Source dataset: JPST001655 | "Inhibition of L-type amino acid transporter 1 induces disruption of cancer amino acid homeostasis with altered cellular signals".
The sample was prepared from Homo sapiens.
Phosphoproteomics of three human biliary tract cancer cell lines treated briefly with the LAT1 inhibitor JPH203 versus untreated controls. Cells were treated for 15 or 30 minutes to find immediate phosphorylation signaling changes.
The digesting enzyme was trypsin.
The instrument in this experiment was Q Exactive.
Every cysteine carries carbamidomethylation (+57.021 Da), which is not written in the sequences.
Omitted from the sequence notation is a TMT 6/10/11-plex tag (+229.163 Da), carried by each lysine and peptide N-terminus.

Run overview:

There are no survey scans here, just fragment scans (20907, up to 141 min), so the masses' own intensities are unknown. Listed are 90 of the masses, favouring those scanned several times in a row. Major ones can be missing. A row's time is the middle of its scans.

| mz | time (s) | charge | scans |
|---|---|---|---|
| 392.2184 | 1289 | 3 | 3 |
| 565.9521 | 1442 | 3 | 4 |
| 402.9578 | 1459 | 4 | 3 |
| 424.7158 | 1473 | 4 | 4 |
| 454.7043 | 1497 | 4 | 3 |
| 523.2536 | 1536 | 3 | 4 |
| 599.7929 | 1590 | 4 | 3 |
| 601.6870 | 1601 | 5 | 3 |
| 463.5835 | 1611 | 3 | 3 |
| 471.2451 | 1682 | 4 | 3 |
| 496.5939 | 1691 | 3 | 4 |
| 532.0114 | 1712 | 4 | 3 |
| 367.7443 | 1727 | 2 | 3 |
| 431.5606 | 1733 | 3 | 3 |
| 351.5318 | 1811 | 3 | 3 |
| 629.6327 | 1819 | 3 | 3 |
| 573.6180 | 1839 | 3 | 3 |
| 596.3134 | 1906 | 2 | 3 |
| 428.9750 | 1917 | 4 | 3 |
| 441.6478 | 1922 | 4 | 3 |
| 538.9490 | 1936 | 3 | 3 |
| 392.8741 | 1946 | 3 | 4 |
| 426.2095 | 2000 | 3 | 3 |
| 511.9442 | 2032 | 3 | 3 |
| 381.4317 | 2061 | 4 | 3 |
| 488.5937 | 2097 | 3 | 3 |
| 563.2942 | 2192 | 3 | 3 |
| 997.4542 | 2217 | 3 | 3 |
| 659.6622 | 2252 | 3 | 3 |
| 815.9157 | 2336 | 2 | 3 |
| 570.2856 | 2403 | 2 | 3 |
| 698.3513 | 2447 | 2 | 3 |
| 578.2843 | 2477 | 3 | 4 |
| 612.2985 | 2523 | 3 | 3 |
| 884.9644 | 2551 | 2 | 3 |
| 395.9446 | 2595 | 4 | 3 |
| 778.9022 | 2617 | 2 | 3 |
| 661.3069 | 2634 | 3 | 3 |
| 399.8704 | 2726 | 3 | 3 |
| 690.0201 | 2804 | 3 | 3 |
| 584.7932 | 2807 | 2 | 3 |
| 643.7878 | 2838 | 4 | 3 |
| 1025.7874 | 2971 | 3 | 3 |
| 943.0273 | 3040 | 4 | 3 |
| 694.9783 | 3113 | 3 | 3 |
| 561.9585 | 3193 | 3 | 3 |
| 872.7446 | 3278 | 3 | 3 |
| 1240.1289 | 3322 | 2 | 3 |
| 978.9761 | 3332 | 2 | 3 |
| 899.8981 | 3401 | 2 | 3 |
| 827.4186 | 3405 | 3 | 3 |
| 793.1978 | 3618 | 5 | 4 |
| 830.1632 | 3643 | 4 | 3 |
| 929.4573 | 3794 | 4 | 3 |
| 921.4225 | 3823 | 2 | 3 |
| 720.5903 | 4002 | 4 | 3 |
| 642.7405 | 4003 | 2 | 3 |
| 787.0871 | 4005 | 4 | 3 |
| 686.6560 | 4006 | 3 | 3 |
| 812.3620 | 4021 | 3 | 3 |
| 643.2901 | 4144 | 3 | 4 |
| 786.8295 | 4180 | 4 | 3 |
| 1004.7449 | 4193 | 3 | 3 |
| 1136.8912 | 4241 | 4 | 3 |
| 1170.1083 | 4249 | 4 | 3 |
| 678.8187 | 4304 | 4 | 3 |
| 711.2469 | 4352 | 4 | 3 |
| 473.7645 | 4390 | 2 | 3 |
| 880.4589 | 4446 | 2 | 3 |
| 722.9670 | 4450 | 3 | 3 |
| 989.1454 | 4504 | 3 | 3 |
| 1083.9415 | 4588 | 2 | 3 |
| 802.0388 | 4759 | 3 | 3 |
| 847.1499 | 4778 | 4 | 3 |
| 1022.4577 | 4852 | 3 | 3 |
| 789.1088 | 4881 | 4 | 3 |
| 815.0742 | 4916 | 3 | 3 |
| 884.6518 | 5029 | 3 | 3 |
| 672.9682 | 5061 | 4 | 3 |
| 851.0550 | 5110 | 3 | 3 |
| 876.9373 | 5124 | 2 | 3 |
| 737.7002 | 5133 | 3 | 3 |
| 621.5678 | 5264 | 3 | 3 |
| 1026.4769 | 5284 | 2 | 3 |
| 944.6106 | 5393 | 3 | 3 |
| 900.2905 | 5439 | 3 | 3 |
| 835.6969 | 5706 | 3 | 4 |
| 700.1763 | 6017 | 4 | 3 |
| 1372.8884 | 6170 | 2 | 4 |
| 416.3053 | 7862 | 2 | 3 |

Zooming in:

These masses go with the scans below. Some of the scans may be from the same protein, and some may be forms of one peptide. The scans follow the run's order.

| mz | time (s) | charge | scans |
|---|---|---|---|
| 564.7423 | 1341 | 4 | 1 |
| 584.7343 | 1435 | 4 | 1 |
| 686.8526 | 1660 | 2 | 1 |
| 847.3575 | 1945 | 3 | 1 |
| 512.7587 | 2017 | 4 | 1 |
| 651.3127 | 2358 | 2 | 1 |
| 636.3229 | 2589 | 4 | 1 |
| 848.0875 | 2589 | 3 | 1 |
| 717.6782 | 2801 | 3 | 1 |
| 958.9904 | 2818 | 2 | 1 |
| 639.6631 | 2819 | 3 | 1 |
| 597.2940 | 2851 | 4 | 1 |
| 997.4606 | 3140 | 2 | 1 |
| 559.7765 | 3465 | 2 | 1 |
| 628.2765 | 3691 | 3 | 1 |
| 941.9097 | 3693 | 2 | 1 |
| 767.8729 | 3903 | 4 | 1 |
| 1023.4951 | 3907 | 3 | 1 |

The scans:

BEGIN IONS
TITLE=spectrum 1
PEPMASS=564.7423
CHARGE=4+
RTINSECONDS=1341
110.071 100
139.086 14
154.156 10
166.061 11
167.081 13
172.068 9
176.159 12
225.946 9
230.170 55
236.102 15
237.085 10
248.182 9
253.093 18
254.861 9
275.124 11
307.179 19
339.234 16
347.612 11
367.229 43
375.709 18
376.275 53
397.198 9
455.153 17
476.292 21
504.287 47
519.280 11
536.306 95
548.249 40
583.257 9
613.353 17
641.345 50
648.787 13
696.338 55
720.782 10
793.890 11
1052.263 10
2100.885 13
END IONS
Fragment matches: 110.071: imm(H) | 230.170: tag ion | 253.093: int HD | 275.124: int HH | 339.234: a1 | 367.229: b1 | 376.275: y1 | 397.198: y4^2 | 455.153: int HDSD | 476.292: a2 | 504.287: b2 | 519.280: y2-NH3 | 536.306: y2 | 548.249: b7^2 | 613.353: a3 | 641.345: b3 | 648.787: b9^2 | 696.338: y3
Ranking:
* HHHHDSDSNS[Phospho]PCCK - 95%

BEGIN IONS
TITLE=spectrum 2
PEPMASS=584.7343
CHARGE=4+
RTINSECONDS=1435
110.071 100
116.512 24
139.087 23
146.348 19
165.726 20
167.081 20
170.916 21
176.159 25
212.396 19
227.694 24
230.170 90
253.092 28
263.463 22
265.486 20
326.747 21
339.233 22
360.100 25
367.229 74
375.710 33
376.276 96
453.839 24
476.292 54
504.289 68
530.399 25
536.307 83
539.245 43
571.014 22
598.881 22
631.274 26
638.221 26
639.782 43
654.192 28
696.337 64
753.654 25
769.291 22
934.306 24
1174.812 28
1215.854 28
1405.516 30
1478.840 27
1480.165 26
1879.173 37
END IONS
Against scan 1, the neutral mass is about 79.97 Da heavier. Shared peaks include that scan's b1, b2, y1, y2 and y3.
Fragment matches: 110.071: imm(H) | 230.170: tag ion | 253.092: int HD | 339.233: a1 | 367.229: b1 | 376.276: y1 | 476.292: a2 | 504.289: b2 | 536.307: y2 | 539.245: b7-H3PO4^2 | 639.782: b9-H3PO4^2 | 696.337: y3
Ranking:
* HHHHDS[Phospho]DSNS[Phospho]PCCK - 95%

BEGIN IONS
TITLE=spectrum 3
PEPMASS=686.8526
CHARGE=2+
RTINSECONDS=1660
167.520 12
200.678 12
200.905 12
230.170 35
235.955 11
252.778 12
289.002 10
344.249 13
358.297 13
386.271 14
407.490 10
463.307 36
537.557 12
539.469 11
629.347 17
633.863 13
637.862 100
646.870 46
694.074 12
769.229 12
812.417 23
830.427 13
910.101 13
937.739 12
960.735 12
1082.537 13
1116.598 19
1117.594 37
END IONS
Fragment matches: 230.170: tag ion | 386.271: b1 | 463.307: y2 | 637.862: prec-H3PO4^2 | 812.417: b6-H3PO4
Ranking:
* RGS[Phospho]QGDSK - 45%

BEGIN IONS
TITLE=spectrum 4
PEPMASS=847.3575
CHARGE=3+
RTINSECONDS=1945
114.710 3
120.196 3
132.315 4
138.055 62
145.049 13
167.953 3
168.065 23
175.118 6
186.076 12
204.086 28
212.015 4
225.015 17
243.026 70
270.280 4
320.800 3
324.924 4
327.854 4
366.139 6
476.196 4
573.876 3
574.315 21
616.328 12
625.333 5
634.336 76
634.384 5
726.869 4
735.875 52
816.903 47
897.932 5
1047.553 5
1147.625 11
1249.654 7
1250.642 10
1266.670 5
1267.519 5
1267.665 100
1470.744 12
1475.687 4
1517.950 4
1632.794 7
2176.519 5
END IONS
Fragment matches: none
Ranking: not identified

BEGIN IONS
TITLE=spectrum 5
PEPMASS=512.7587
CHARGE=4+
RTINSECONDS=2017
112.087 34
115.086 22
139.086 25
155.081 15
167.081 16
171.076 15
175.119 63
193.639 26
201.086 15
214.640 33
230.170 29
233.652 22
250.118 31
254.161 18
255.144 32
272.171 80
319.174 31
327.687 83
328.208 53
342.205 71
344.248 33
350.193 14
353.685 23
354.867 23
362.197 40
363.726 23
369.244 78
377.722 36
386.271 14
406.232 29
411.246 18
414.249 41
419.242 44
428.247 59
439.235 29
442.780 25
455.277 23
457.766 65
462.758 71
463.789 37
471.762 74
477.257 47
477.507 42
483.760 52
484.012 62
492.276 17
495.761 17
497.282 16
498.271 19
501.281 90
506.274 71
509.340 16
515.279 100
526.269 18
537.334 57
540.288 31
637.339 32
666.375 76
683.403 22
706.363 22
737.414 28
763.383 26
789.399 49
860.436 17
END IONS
Fragment matches: 112.087: imm(R-NH3) | 175.119: y1 | 193.639: b1^2 | 201.086: int AE | 214.640: y3^2 | 230.170: tag ion | 233.652: b2-NH3^2 | 254.161: y2-H2O | 255.144: y2-NH3 | 272.171: y2 | 319.174: y5-NH3^2 | 327.687: y5^2 | 342.205: b4^2 | 362.197: y6-H3PO4^2 | 377.722: b5^2 | 386.271: b1 | 411.246: y3-NH3 | 419.242: b6-H2O^2 | 428.247: b6^2 | 462.758: b7-H2O^2 | 471.762: b7^2 | 506.274: b8-H2O^2 | 515.279: b8^2 | 537.334: b3-NH3 | 540.288: y4-NH3 | 637.339: y5-NH3 | 666.375: b4-NH3 | 683.403: b4 | 737.414: b5-NH3
Ranking:
* RPAEATSSPTS[Phospho]PERPR - 50%
* RPAEATSS[Phospho]PTSPERPR - 25%
* RPAEATS[Phospho]SPTSPERPR - 10%
* RPAEAT[Phospho]SSPTSPERPR - 10%

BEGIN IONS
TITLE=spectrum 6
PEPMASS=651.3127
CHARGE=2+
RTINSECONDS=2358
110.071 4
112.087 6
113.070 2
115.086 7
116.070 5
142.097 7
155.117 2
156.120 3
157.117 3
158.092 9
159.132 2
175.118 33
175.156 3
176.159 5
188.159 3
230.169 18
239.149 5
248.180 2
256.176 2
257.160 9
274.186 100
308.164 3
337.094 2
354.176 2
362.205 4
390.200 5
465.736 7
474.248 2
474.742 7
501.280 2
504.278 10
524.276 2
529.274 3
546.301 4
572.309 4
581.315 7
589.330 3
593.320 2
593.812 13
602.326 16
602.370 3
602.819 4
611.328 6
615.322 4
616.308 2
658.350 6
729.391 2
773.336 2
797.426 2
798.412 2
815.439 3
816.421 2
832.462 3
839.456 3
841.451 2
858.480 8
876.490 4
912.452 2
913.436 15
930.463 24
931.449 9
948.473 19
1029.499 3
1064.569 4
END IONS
Fragment matches: 112.087: imm(R-NH3) | 158.092: y1-NH3 | 175.118: y1 | 230.169: tag ion | 256.176: y2-H2O | 257.160: y2-NH3 | 274.186: y2 | 362.205: a1 | 390.200: b1 | 465.736: b6-H3PO4^2 | 529.274: b2-NH3 | 546.301: b2 | 589.330: y5 | 602.326: prec-H3PO4^2 | 615.322: b3-H3PO4 | 658.350: y6-H3PO4 | 815.439: b5-H3PO4 | 930.463: b6-H3PO4
Ranking:
* CRS[Phospho]LSDVR - 70%
* CRSLS[Phospho]DVR - 25%

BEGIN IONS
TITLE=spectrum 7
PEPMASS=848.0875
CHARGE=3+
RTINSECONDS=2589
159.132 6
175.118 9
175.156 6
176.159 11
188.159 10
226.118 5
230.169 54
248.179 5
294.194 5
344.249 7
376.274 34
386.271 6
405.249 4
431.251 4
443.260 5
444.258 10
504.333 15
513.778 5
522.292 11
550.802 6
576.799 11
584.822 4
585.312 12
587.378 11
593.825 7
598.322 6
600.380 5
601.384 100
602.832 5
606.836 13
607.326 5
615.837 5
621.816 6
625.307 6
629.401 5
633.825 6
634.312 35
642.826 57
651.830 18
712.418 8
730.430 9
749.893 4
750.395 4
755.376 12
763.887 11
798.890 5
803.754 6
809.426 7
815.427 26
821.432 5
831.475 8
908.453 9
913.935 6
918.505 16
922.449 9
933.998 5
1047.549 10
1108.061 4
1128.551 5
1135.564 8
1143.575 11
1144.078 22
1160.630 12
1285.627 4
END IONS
Fragment matches: 226.118: int PQ | 230.169: tag ion | 376.274: y1 | 386.271: b1 | 405.249: b5-H2O^2 | 504.333: y2 | 513.778: b7-NH3^2 | 522.292: b7^2 | 550.802: b8^2 | 585.312: b9-H3PO4^2 | 601.384: y3 | 629.401: b3 | 642.826: b10-H3PO4^2 | 712.418: y4-H2O | 730.430: y4 | 763.887: b12-H3PO4^2 | 815.427: prec-H3PO4^3 | 831.475: y5 | 918.505: y6 | 922.449: b15-H3PO4^2 | 1047.549: y7 | 1160.630: y8
Ranking:
* RSRPTSEGS[Phospho]DIESTEPQK - 98%

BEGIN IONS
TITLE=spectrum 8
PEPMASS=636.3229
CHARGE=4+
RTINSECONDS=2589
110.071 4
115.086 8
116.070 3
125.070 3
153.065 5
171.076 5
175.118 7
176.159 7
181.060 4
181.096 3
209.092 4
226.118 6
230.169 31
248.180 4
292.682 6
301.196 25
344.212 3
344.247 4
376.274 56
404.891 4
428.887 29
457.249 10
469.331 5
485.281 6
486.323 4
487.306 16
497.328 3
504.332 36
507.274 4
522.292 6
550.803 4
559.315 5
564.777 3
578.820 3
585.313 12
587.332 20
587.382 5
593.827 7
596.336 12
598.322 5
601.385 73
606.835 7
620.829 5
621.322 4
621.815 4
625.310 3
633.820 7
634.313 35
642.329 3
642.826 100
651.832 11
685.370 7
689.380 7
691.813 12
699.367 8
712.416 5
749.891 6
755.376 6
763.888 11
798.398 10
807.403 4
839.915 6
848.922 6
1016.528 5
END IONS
Same neutral mass as scan 7, in a different charge state and at about the same time. The peaks in common include scan 7's b7^2, b8^2, y1, y2 and y3.
Fragment matches: 226.118: int PQ | 230.169: tag ion | 292.682: y3-NH3^2 | 301.196: y3^2 | 376.274: y1 | 486.323: y2-H2O | 487.306: y2-NH3 | 504.332: y2 | 522.292: b7^2 | 550.803: b8^2 | 585.313: b9-H3PO4^2 | 601.385: y3 | 642.826: b10-H3PO4^2 | 691.813: b10^2 | 699.367: b11-H3PO4^2 | 712.416: y4-H2O | 763.888: b12-H3PO4^2 | 807.403: b13-H3PO4^2
Ranking:
* RSRPTSEGS[Phospho]DIESTEPQK - 90%

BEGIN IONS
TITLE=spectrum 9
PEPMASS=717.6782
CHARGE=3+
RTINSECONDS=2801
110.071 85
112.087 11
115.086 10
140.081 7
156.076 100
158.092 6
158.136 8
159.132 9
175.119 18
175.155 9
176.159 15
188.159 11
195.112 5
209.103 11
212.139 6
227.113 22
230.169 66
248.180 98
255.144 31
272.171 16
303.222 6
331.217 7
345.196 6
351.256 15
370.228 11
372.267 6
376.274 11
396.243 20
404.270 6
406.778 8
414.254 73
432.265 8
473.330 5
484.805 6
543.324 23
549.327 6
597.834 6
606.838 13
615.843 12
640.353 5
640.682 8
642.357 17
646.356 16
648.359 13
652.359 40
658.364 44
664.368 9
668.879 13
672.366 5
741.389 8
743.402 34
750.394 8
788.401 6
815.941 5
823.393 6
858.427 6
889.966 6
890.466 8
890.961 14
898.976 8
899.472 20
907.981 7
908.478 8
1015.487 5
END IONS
Fragment matches: 112.087: imm(R-NH3) | 158.092: y1-NH3 | 175.119: y1 | 230.169: tag ion | 255.144: y2-NH3 | 272.171: y2 | 372.267: b2^2 | 406.778: b3-H3PO4^2 | 543.324: y5 | 672.366: y6 | 743.402: y7 | 858.427: y8
Ranking:
* KRS[Phospho]SS[Phospho]EDAESLAPR - 45%
* KRS[Phospho]S[Phospho]SEDAESLAPR - 40%

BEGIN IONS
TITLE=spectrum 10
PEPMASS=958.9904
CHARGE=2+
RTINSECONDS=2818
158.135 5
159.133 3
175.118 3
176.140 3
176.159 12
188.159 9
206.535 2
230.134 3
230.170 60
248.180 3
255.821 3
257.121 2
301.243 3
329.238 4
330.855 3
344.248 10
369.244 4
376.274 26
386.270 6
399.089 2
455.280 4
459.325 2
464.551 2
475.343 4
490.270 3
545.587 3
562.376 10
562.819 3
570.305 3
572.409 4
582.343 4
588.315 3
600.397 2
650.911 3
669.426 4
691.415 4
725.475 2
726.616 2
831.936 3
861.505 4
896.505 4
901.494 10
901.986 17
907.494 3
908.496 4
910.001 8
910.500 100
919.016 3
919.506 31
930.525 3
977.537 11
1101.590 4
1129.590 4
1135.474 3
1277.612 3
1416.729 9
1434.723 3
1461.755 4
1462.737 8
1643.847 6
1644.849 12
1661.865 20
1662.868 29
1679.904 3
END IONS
Fragment matches: 230.170: tag ion | 376.274: y1 | 386.270: b1 | 459.325: a2 | 475.343: y2 | 562.376: y3 | 572.409: a3 | 600.397: b3 | 669.426: b4-H3PO4 | 691.415: y4 | 907.494: y6 | 910.001: prec-H3PO4^2
Ranking:
* RTLS[Phospho]NESEESVK - 55%
* RTLSNES[Phospho]EESVK - 30%

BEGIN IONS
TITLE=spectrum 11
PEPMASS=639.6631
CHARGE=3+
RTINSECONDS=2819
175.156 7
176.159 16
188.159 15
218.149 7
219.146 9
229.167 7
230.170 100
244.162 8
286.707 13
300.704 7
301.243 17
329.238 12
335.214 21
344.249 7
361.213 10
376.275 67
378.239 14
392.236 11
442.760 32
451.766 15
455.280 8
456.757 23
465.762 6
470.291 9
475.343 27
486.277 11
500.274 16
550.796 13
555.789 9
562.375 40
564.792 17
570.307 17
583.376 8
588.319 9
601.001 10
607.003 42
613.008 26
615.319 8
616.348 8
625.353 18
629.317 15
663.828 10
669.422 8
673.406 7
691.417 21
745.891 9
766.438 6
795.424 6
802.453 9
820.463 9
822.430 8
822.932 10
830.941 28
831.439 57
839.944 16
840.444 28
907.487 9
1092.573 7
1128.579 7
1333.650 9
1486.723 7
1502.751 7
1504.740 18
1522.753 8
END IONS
Fragment matches: 230.170: tag ion | 244.162: b2^2 | 300.704: b3^2 | 335.214: b4-H3PO4^2 | 376.275: y1 | 392.236: b5-H3PO4^2 | 456.757: b6-H3PO4^2 | 470.291: b2-NH3 | 475.343: y2 | 500.274: b7-H3PO4^2 | 562.375: y3 | 564.792: b8-H3PO4^2 | 583.376: b3-NH3 | 607.003: prec-H3PO4^3 | 629.317: b9-H3PO4^2 | 669.422: b4-H3PO4 | 673.406: y4-H2O | 691.417: y4 | 802.453: y5-H2O | 820.463: y5 | 907.487: y6 | 1128.579: b8-H3PO4
Ranking:
* RTLS[Phospho]NESEESVK - 99%

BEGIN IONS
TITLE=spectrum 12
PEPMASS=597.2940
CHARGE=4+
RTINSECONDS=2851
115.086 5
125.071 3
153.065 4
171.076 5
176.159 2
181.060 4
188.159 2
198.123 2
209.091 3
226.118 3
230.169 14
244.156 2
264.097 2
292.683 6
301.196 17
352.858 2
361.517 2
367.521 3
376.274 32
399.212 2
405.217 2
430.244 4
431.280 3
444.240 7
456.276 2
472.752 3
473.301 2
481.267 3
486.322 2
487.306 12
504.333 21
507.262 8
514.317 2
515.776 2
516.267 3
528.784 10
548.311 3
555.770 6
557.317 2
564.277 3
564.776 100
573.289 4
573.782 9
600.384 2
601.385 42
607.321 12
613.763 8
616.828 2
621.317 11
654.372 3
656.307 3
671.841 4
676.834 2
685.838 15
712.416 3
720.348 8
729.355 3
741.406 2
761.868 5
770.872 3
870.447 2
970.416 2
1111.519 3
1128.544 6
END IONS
Against scan 7, the neutral mass is about 156.09 Da lighter. The peaks in common include scan 7's y1, y2 and y3. Shifted by that mass, divided by the ion's charge: scan 7's b3 to 473.301 (b2 here), b7^2 to 444.240 (b6^2 here), b8^2 to 472.752 (b7^2 here).
Fragment matches: 198.123: int PQ-CO | 226.118: int PQ | 230.169: tag ion | 244.156: y2-NH3^2 | 292.683: y3-NH3^2 | 301.196: y3^2 | 376.274: y1 | 444.240: b6^2 | 456.276: b2-NH3 | 472.752: b7^2 | 473.301: b2 | 486.322: y2-H2O | 487.306: y2-NH3 | 504.333: y2 | 507.262: b8-H3PO4^2 | 564.776: b9-H3PO4^2 | 601.385: y3 | 613.763: b9^2 | 621.317: b10-H3PO4^2 | 654.372: b4-NH3 | 685.838: b11-H3PO4^2 | 712.416: y4-H2O | 729.355: b12-H3PO4^2 | 741.406: b5-NH3 | 870.447: b6-NH3 | 1128.544: b9-H3PO4
Ranking:
* SRPTSEGS[Phospho]DIESTEPQK - 99%

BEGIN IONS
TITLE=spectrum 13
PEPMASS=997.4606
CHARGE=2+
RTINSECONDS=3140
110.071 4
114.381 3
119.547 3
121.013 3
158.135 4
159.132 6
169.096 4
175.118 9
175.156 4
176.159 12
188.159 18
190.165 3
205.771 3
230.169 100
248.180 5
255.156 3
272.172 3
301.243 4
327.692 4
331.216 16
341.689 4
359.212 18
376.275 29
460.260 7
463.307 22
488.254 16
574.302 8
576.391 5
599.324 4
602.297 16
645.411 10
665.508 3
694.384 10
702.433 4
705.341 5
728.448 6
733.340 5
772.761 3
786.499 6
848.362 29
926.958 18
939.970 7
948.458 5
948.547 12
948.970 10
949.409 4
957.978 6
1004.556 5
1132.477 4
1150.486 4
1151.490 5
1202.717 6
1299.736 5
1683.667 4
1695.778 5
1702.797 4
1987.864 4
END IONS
Fragment matches: 230.169: tag ion | 331.216: a1 | 359.212: b1 | 376.275: y1 | 460.260: a2 | 463.307: y2 | 488.254: b2 | 574.302: a3 | 576.391: y3 | 602.297: b3 | 645.411: y4-H3PO4 | 705.341: a4 | 733.340: b4 | 848.362: b5 | 949.409: b6 | 1132.477: b8-H2O | 1150.486: b8 | 1151.490: b8+i
Ranking:
* EENMDTSNTS[Phospho]ISK - 95%

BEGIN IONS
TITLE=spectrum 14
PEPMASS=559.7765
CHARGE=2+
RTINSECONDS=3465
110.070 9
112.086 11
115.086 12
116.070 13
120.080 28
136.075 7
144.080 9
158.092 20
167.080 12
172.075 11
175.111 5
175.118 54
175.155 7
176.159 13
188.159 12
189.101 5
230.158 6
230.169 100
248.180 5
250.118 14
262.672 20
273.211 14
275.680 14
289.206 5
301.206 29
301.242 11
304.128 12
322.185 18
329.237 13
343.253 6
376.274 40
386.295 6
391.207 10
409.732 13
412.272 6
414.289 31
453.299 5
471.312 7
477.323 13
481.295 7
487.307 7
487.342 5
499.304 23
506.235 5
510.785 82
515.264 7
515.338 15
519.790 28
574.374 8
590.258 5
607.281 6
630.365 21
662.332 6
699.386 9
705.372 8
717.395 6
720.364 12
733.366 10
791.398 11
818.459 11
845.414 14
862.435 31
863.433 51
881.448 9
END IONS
Fragment matches: 112.086: imm(R-NH3) | 120.080: imm(F) | 158.092: y1-NH3 | 175.118: y1 | 230.169: tag ion | 273.211: a1 | 301.206: b1 | 322.185: y2 | 386.295: a2 | 391.207: y3-H3PO4 | 414.289: b2 | 487.342: a3 | 506.235: y4-H3PO4 | 510.785: prec-H3PO4^2 | 515.338: b3 | 607.281: y5-H3PO4 | 630.365: b4 | 699.386: b5-H3PO4 | 720.364: y6-H3PO4
Ranking:
* ALTDS[Phospho]FR - 99%

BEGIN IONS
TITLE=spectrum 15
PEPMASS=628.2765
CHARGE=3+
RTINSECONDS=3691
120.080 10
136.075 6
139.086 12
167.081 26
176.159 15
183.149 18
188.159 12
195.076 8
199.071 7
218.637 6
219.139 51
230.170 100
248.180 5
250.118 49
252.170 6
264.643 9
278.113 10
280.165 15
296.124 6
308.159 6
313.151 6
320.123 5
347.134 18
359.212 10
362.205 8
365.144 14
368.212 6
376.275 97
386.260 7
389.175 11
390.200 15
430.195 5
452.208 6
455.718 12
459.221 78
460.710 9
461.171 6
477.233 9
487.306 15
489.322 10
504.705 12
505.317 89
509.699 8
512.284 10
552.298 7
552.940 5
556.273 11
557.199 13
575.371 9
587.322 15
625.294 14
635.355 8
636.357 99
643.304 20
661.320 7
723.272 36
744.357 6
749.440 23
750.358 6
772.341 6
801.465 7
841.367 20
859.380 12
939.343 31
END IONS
Fragment matches: 230.170: tag ion | 362.205: a1 | 376.275: y1 | 390.200: b1 | 459.221: b2-H3PO4 | 487.306: y2-H2O | 505.317: y2 | 556.273: b3-H3PO4 | 557.199: b2 | 636.357: y3 | 643.304: b4-H3PO4 | 723.272: b4-H2O | 749.440: y4 | 772.341: b5-H3PO4 | 939.343: b6-H3PO4
Ranking:
* CS[Phospho]PSES[Phospho]PLMEK - 98%

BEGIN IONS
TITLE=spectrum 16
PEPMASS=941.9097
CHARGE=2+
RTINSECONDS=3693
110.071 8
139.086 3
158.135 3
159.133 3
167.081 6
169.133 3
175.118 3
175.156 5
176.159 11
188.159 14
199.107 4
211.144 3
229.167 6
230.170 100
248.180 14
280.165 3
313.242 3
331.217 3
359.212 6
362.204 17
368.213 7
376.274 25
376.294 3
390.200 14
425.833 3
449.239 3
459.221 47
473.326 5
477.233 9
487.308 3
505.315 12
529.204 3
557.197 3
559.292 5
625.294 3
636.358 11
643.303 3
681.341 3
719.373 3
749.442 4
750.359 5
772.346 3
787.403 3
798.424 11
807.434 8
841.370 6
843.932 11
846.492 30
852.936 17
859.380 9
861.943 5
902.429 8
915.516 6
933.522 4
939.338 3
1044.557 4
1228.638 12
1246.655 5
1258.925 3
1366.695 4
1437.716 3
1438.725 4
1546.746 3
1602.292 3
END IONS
The same neutral mass as scan 15, in a different charge state and at about the same time. The peaks in common include scan 15's b1, b2, y1, y2, y3 and y4.
Fragment matches: 230.170: tag ion | 362.204: a1 | 376.274: y1 | 390.200: b1 | 459.221: b2-H3PO4 | 487.308: y2-H2O | 505.315: y2 | 529.204: a2 | 557.197: b2 | 636.358: y3 | 643.303: b4-H3PO4 | 749.442: y4 | 772.346: b5-H3PO4 | 846.492: y5 | 915.516: y6-H3PO4 | 939.338: b6-H3PO4 | 1044.557: y7-H3PO4 | 1228.638: y9-H3PO4
Ranking:
* CS[Phospho]PSES[Phospho]PLMEK - 98%

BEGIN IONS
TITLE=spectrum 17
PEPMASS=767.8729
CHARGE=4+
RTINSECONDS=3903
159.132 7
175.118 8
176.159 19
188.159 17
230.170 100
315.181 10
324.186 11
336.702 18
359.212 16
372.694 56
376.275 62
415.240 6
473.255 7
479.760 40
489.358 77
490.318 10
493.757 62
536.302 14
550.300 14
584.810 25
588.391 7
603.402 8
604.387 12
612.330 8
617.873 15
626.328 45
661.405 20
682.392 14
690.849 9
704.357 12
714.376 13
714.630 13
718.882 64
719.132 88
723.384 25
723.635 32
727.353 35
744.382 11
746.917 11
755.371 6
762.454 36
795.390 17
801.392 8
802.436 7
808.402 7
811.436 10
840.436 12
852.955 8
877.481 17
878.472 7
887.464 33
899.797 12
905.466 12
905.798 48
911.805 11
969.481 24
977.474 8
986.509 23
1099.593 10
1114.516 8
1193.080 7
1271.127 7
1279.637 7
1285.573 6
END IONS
Fragment matches: 230.170: tag ion | 315.181: b3^2 | 359.212: b1 | 372.694: b4^2 | 376.275: y1 | 473.255: b2 | 489.358: y2 | 493.757: b6^2 | 550.300: b7^2 | 584.810: b8-H3PO4^2 | 604.387: y3 | 612.330: b3-NH3 | 617.873: y7^2 | 661.405: y4 | 682.392: y8^2 | 727.353: b4-NH3 | 744.382: b4 | 746.917: y9^2 | 762.454: y5 | 802.436: y10-H2O^2 | 811.436: y10^2 | 840.436: b5-NH3 | 852.955: y11-H3PO4^2 | 877.481: y6 | 969.481: b6-NH3 | 986.509: b6 | 1099.593: b7
Ranking:
* ENRDIEIS[Phospho]T[Phospho]EEEKDTGDLK - 99%

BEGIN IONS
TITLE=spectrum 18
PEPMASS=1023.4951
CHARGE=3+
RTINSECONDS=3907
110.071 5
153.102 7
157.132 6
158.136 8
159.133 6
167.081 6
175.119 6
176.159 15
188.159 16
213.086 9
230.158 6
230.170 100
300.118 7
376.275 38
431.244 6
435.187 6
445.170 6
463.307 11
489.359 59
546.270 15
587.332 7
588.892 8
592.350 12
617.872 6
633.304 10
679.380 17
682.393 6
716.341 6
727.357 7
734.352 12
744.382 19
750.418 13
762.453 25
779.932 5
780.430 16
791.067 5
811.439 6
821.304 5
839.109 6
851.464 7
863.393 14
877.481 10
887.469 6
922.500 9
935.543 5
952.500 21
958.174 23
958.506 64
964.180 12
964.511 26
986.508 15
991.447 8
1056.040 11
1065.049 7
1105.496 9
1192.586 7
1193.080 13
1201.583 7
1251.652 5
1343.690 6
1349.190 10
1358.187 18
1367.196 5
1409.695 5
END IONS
The same neutral mass as scan 17, in a different charge state and at about the same time. Shared peaks include scan 17's b6, y1, y2, y5, y6, y7^2, y8^2 and y10^2.
Fragment matches: 230.170: tag ion | 376.275: y1 | 489.359: y2 | 617.872: y7^2 | 682.393: y8^2 | 727.357: b4-NH3 | 744.382: b4 | 762.453: y5 | 811.439: y10^2 | 877.481: y6 | 958.506: a6 | 986.508: b6
Ranking:
* ENRDIEIS[Phospho]T[Phospho]EEEKDTGDLK - 99%

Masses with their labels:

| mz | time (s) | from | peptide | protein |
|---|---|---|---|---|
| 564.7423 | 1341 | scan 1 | HHHHDSDSNS[Phospho]PCCK | MMTAG2 |
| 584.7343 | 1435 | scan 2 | HHHHDS[Phospho]DSNS[Phospho]PCCK | MMTAG2 |
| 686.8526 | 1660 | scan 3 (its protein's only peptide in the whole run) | RGS[Phospho]QGDSK (only a guess) | PDLIM5, if the peptide is right (rests on one peptide) |
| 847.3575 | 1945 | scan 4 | unknown | - |
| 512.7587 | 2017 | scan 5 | RPAEATSSPTS[Phospho]PERPR (site uncertain) | MMTAG2 |
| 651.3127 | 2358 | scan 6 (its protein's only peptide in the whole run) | CRS[Phospho]LSDVR (site uncertain) | PRRT3 (rests on one peptide) |
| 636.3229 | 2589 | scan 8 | RSRPTSEGS[Phospho]DIESTEPQK | LARP7 |
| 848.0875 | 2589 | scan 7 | RSRPTSEGS[Phospho]DIESTEPQK | LARP7 |
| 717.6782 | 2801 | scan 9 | KRS[Phospho]SS[Phospho]EDAESLAPR (site uncertain) | LARP7 |
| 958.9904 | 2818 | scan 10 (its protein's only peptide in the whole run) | RTLS[Phospho]NESEESVK (site uncertain) | KDM2B (rests on one peptide) |
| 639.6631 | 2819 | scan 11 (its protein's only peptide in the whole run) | RTLS[Phospho]NESEESVK | KDM2B (rests on one peptide) |
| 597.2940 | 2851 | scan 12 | SRPTSEGS[Phospho]DIESTEPQK | LARP7 |
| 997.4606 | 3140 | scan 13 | EENMDTSNTS[Phospho]ISK | LARP7 |
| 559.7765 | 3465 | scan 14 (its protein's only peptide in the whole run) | ALTDS[Phospho]FR | SRI (rests on one peptide) |
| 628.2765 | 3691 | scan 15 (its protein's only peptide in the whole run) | CS[Phospho]PSES[Phospho]PLMEK | SLC20A1 (rests on one peptide) |
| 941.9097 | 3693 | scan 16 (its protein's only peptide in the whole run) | CS[Phospho]PSES[Phospho]PLMEK | SLC20A1 (rests on one peptide) |
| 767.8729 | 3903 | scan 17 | ENRDIEIS[Phospho]T[Phospho]EEEKDTGDLK | LARP7 |
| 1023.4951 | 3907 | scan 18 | ENRDIEIS[Phospho]T[Phospho]EEEKDTGDLK | LARP7 |

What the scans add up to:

- Scans 1, 2 and 5: 2 peptides of Multiple myeloma tumor-associated protein 2 (MMTAG2, Q9BU76). These scans cover residues 210-239 of its 263 residues.
- Scans 7, 8, 9, 12, 13, 17 and 18: 5 peptides of La-related protein 7 (LARP7, Q4G0J3). These scans cover residues 238-250, 253-270, 296-309 and 330-348 of its 582 residues.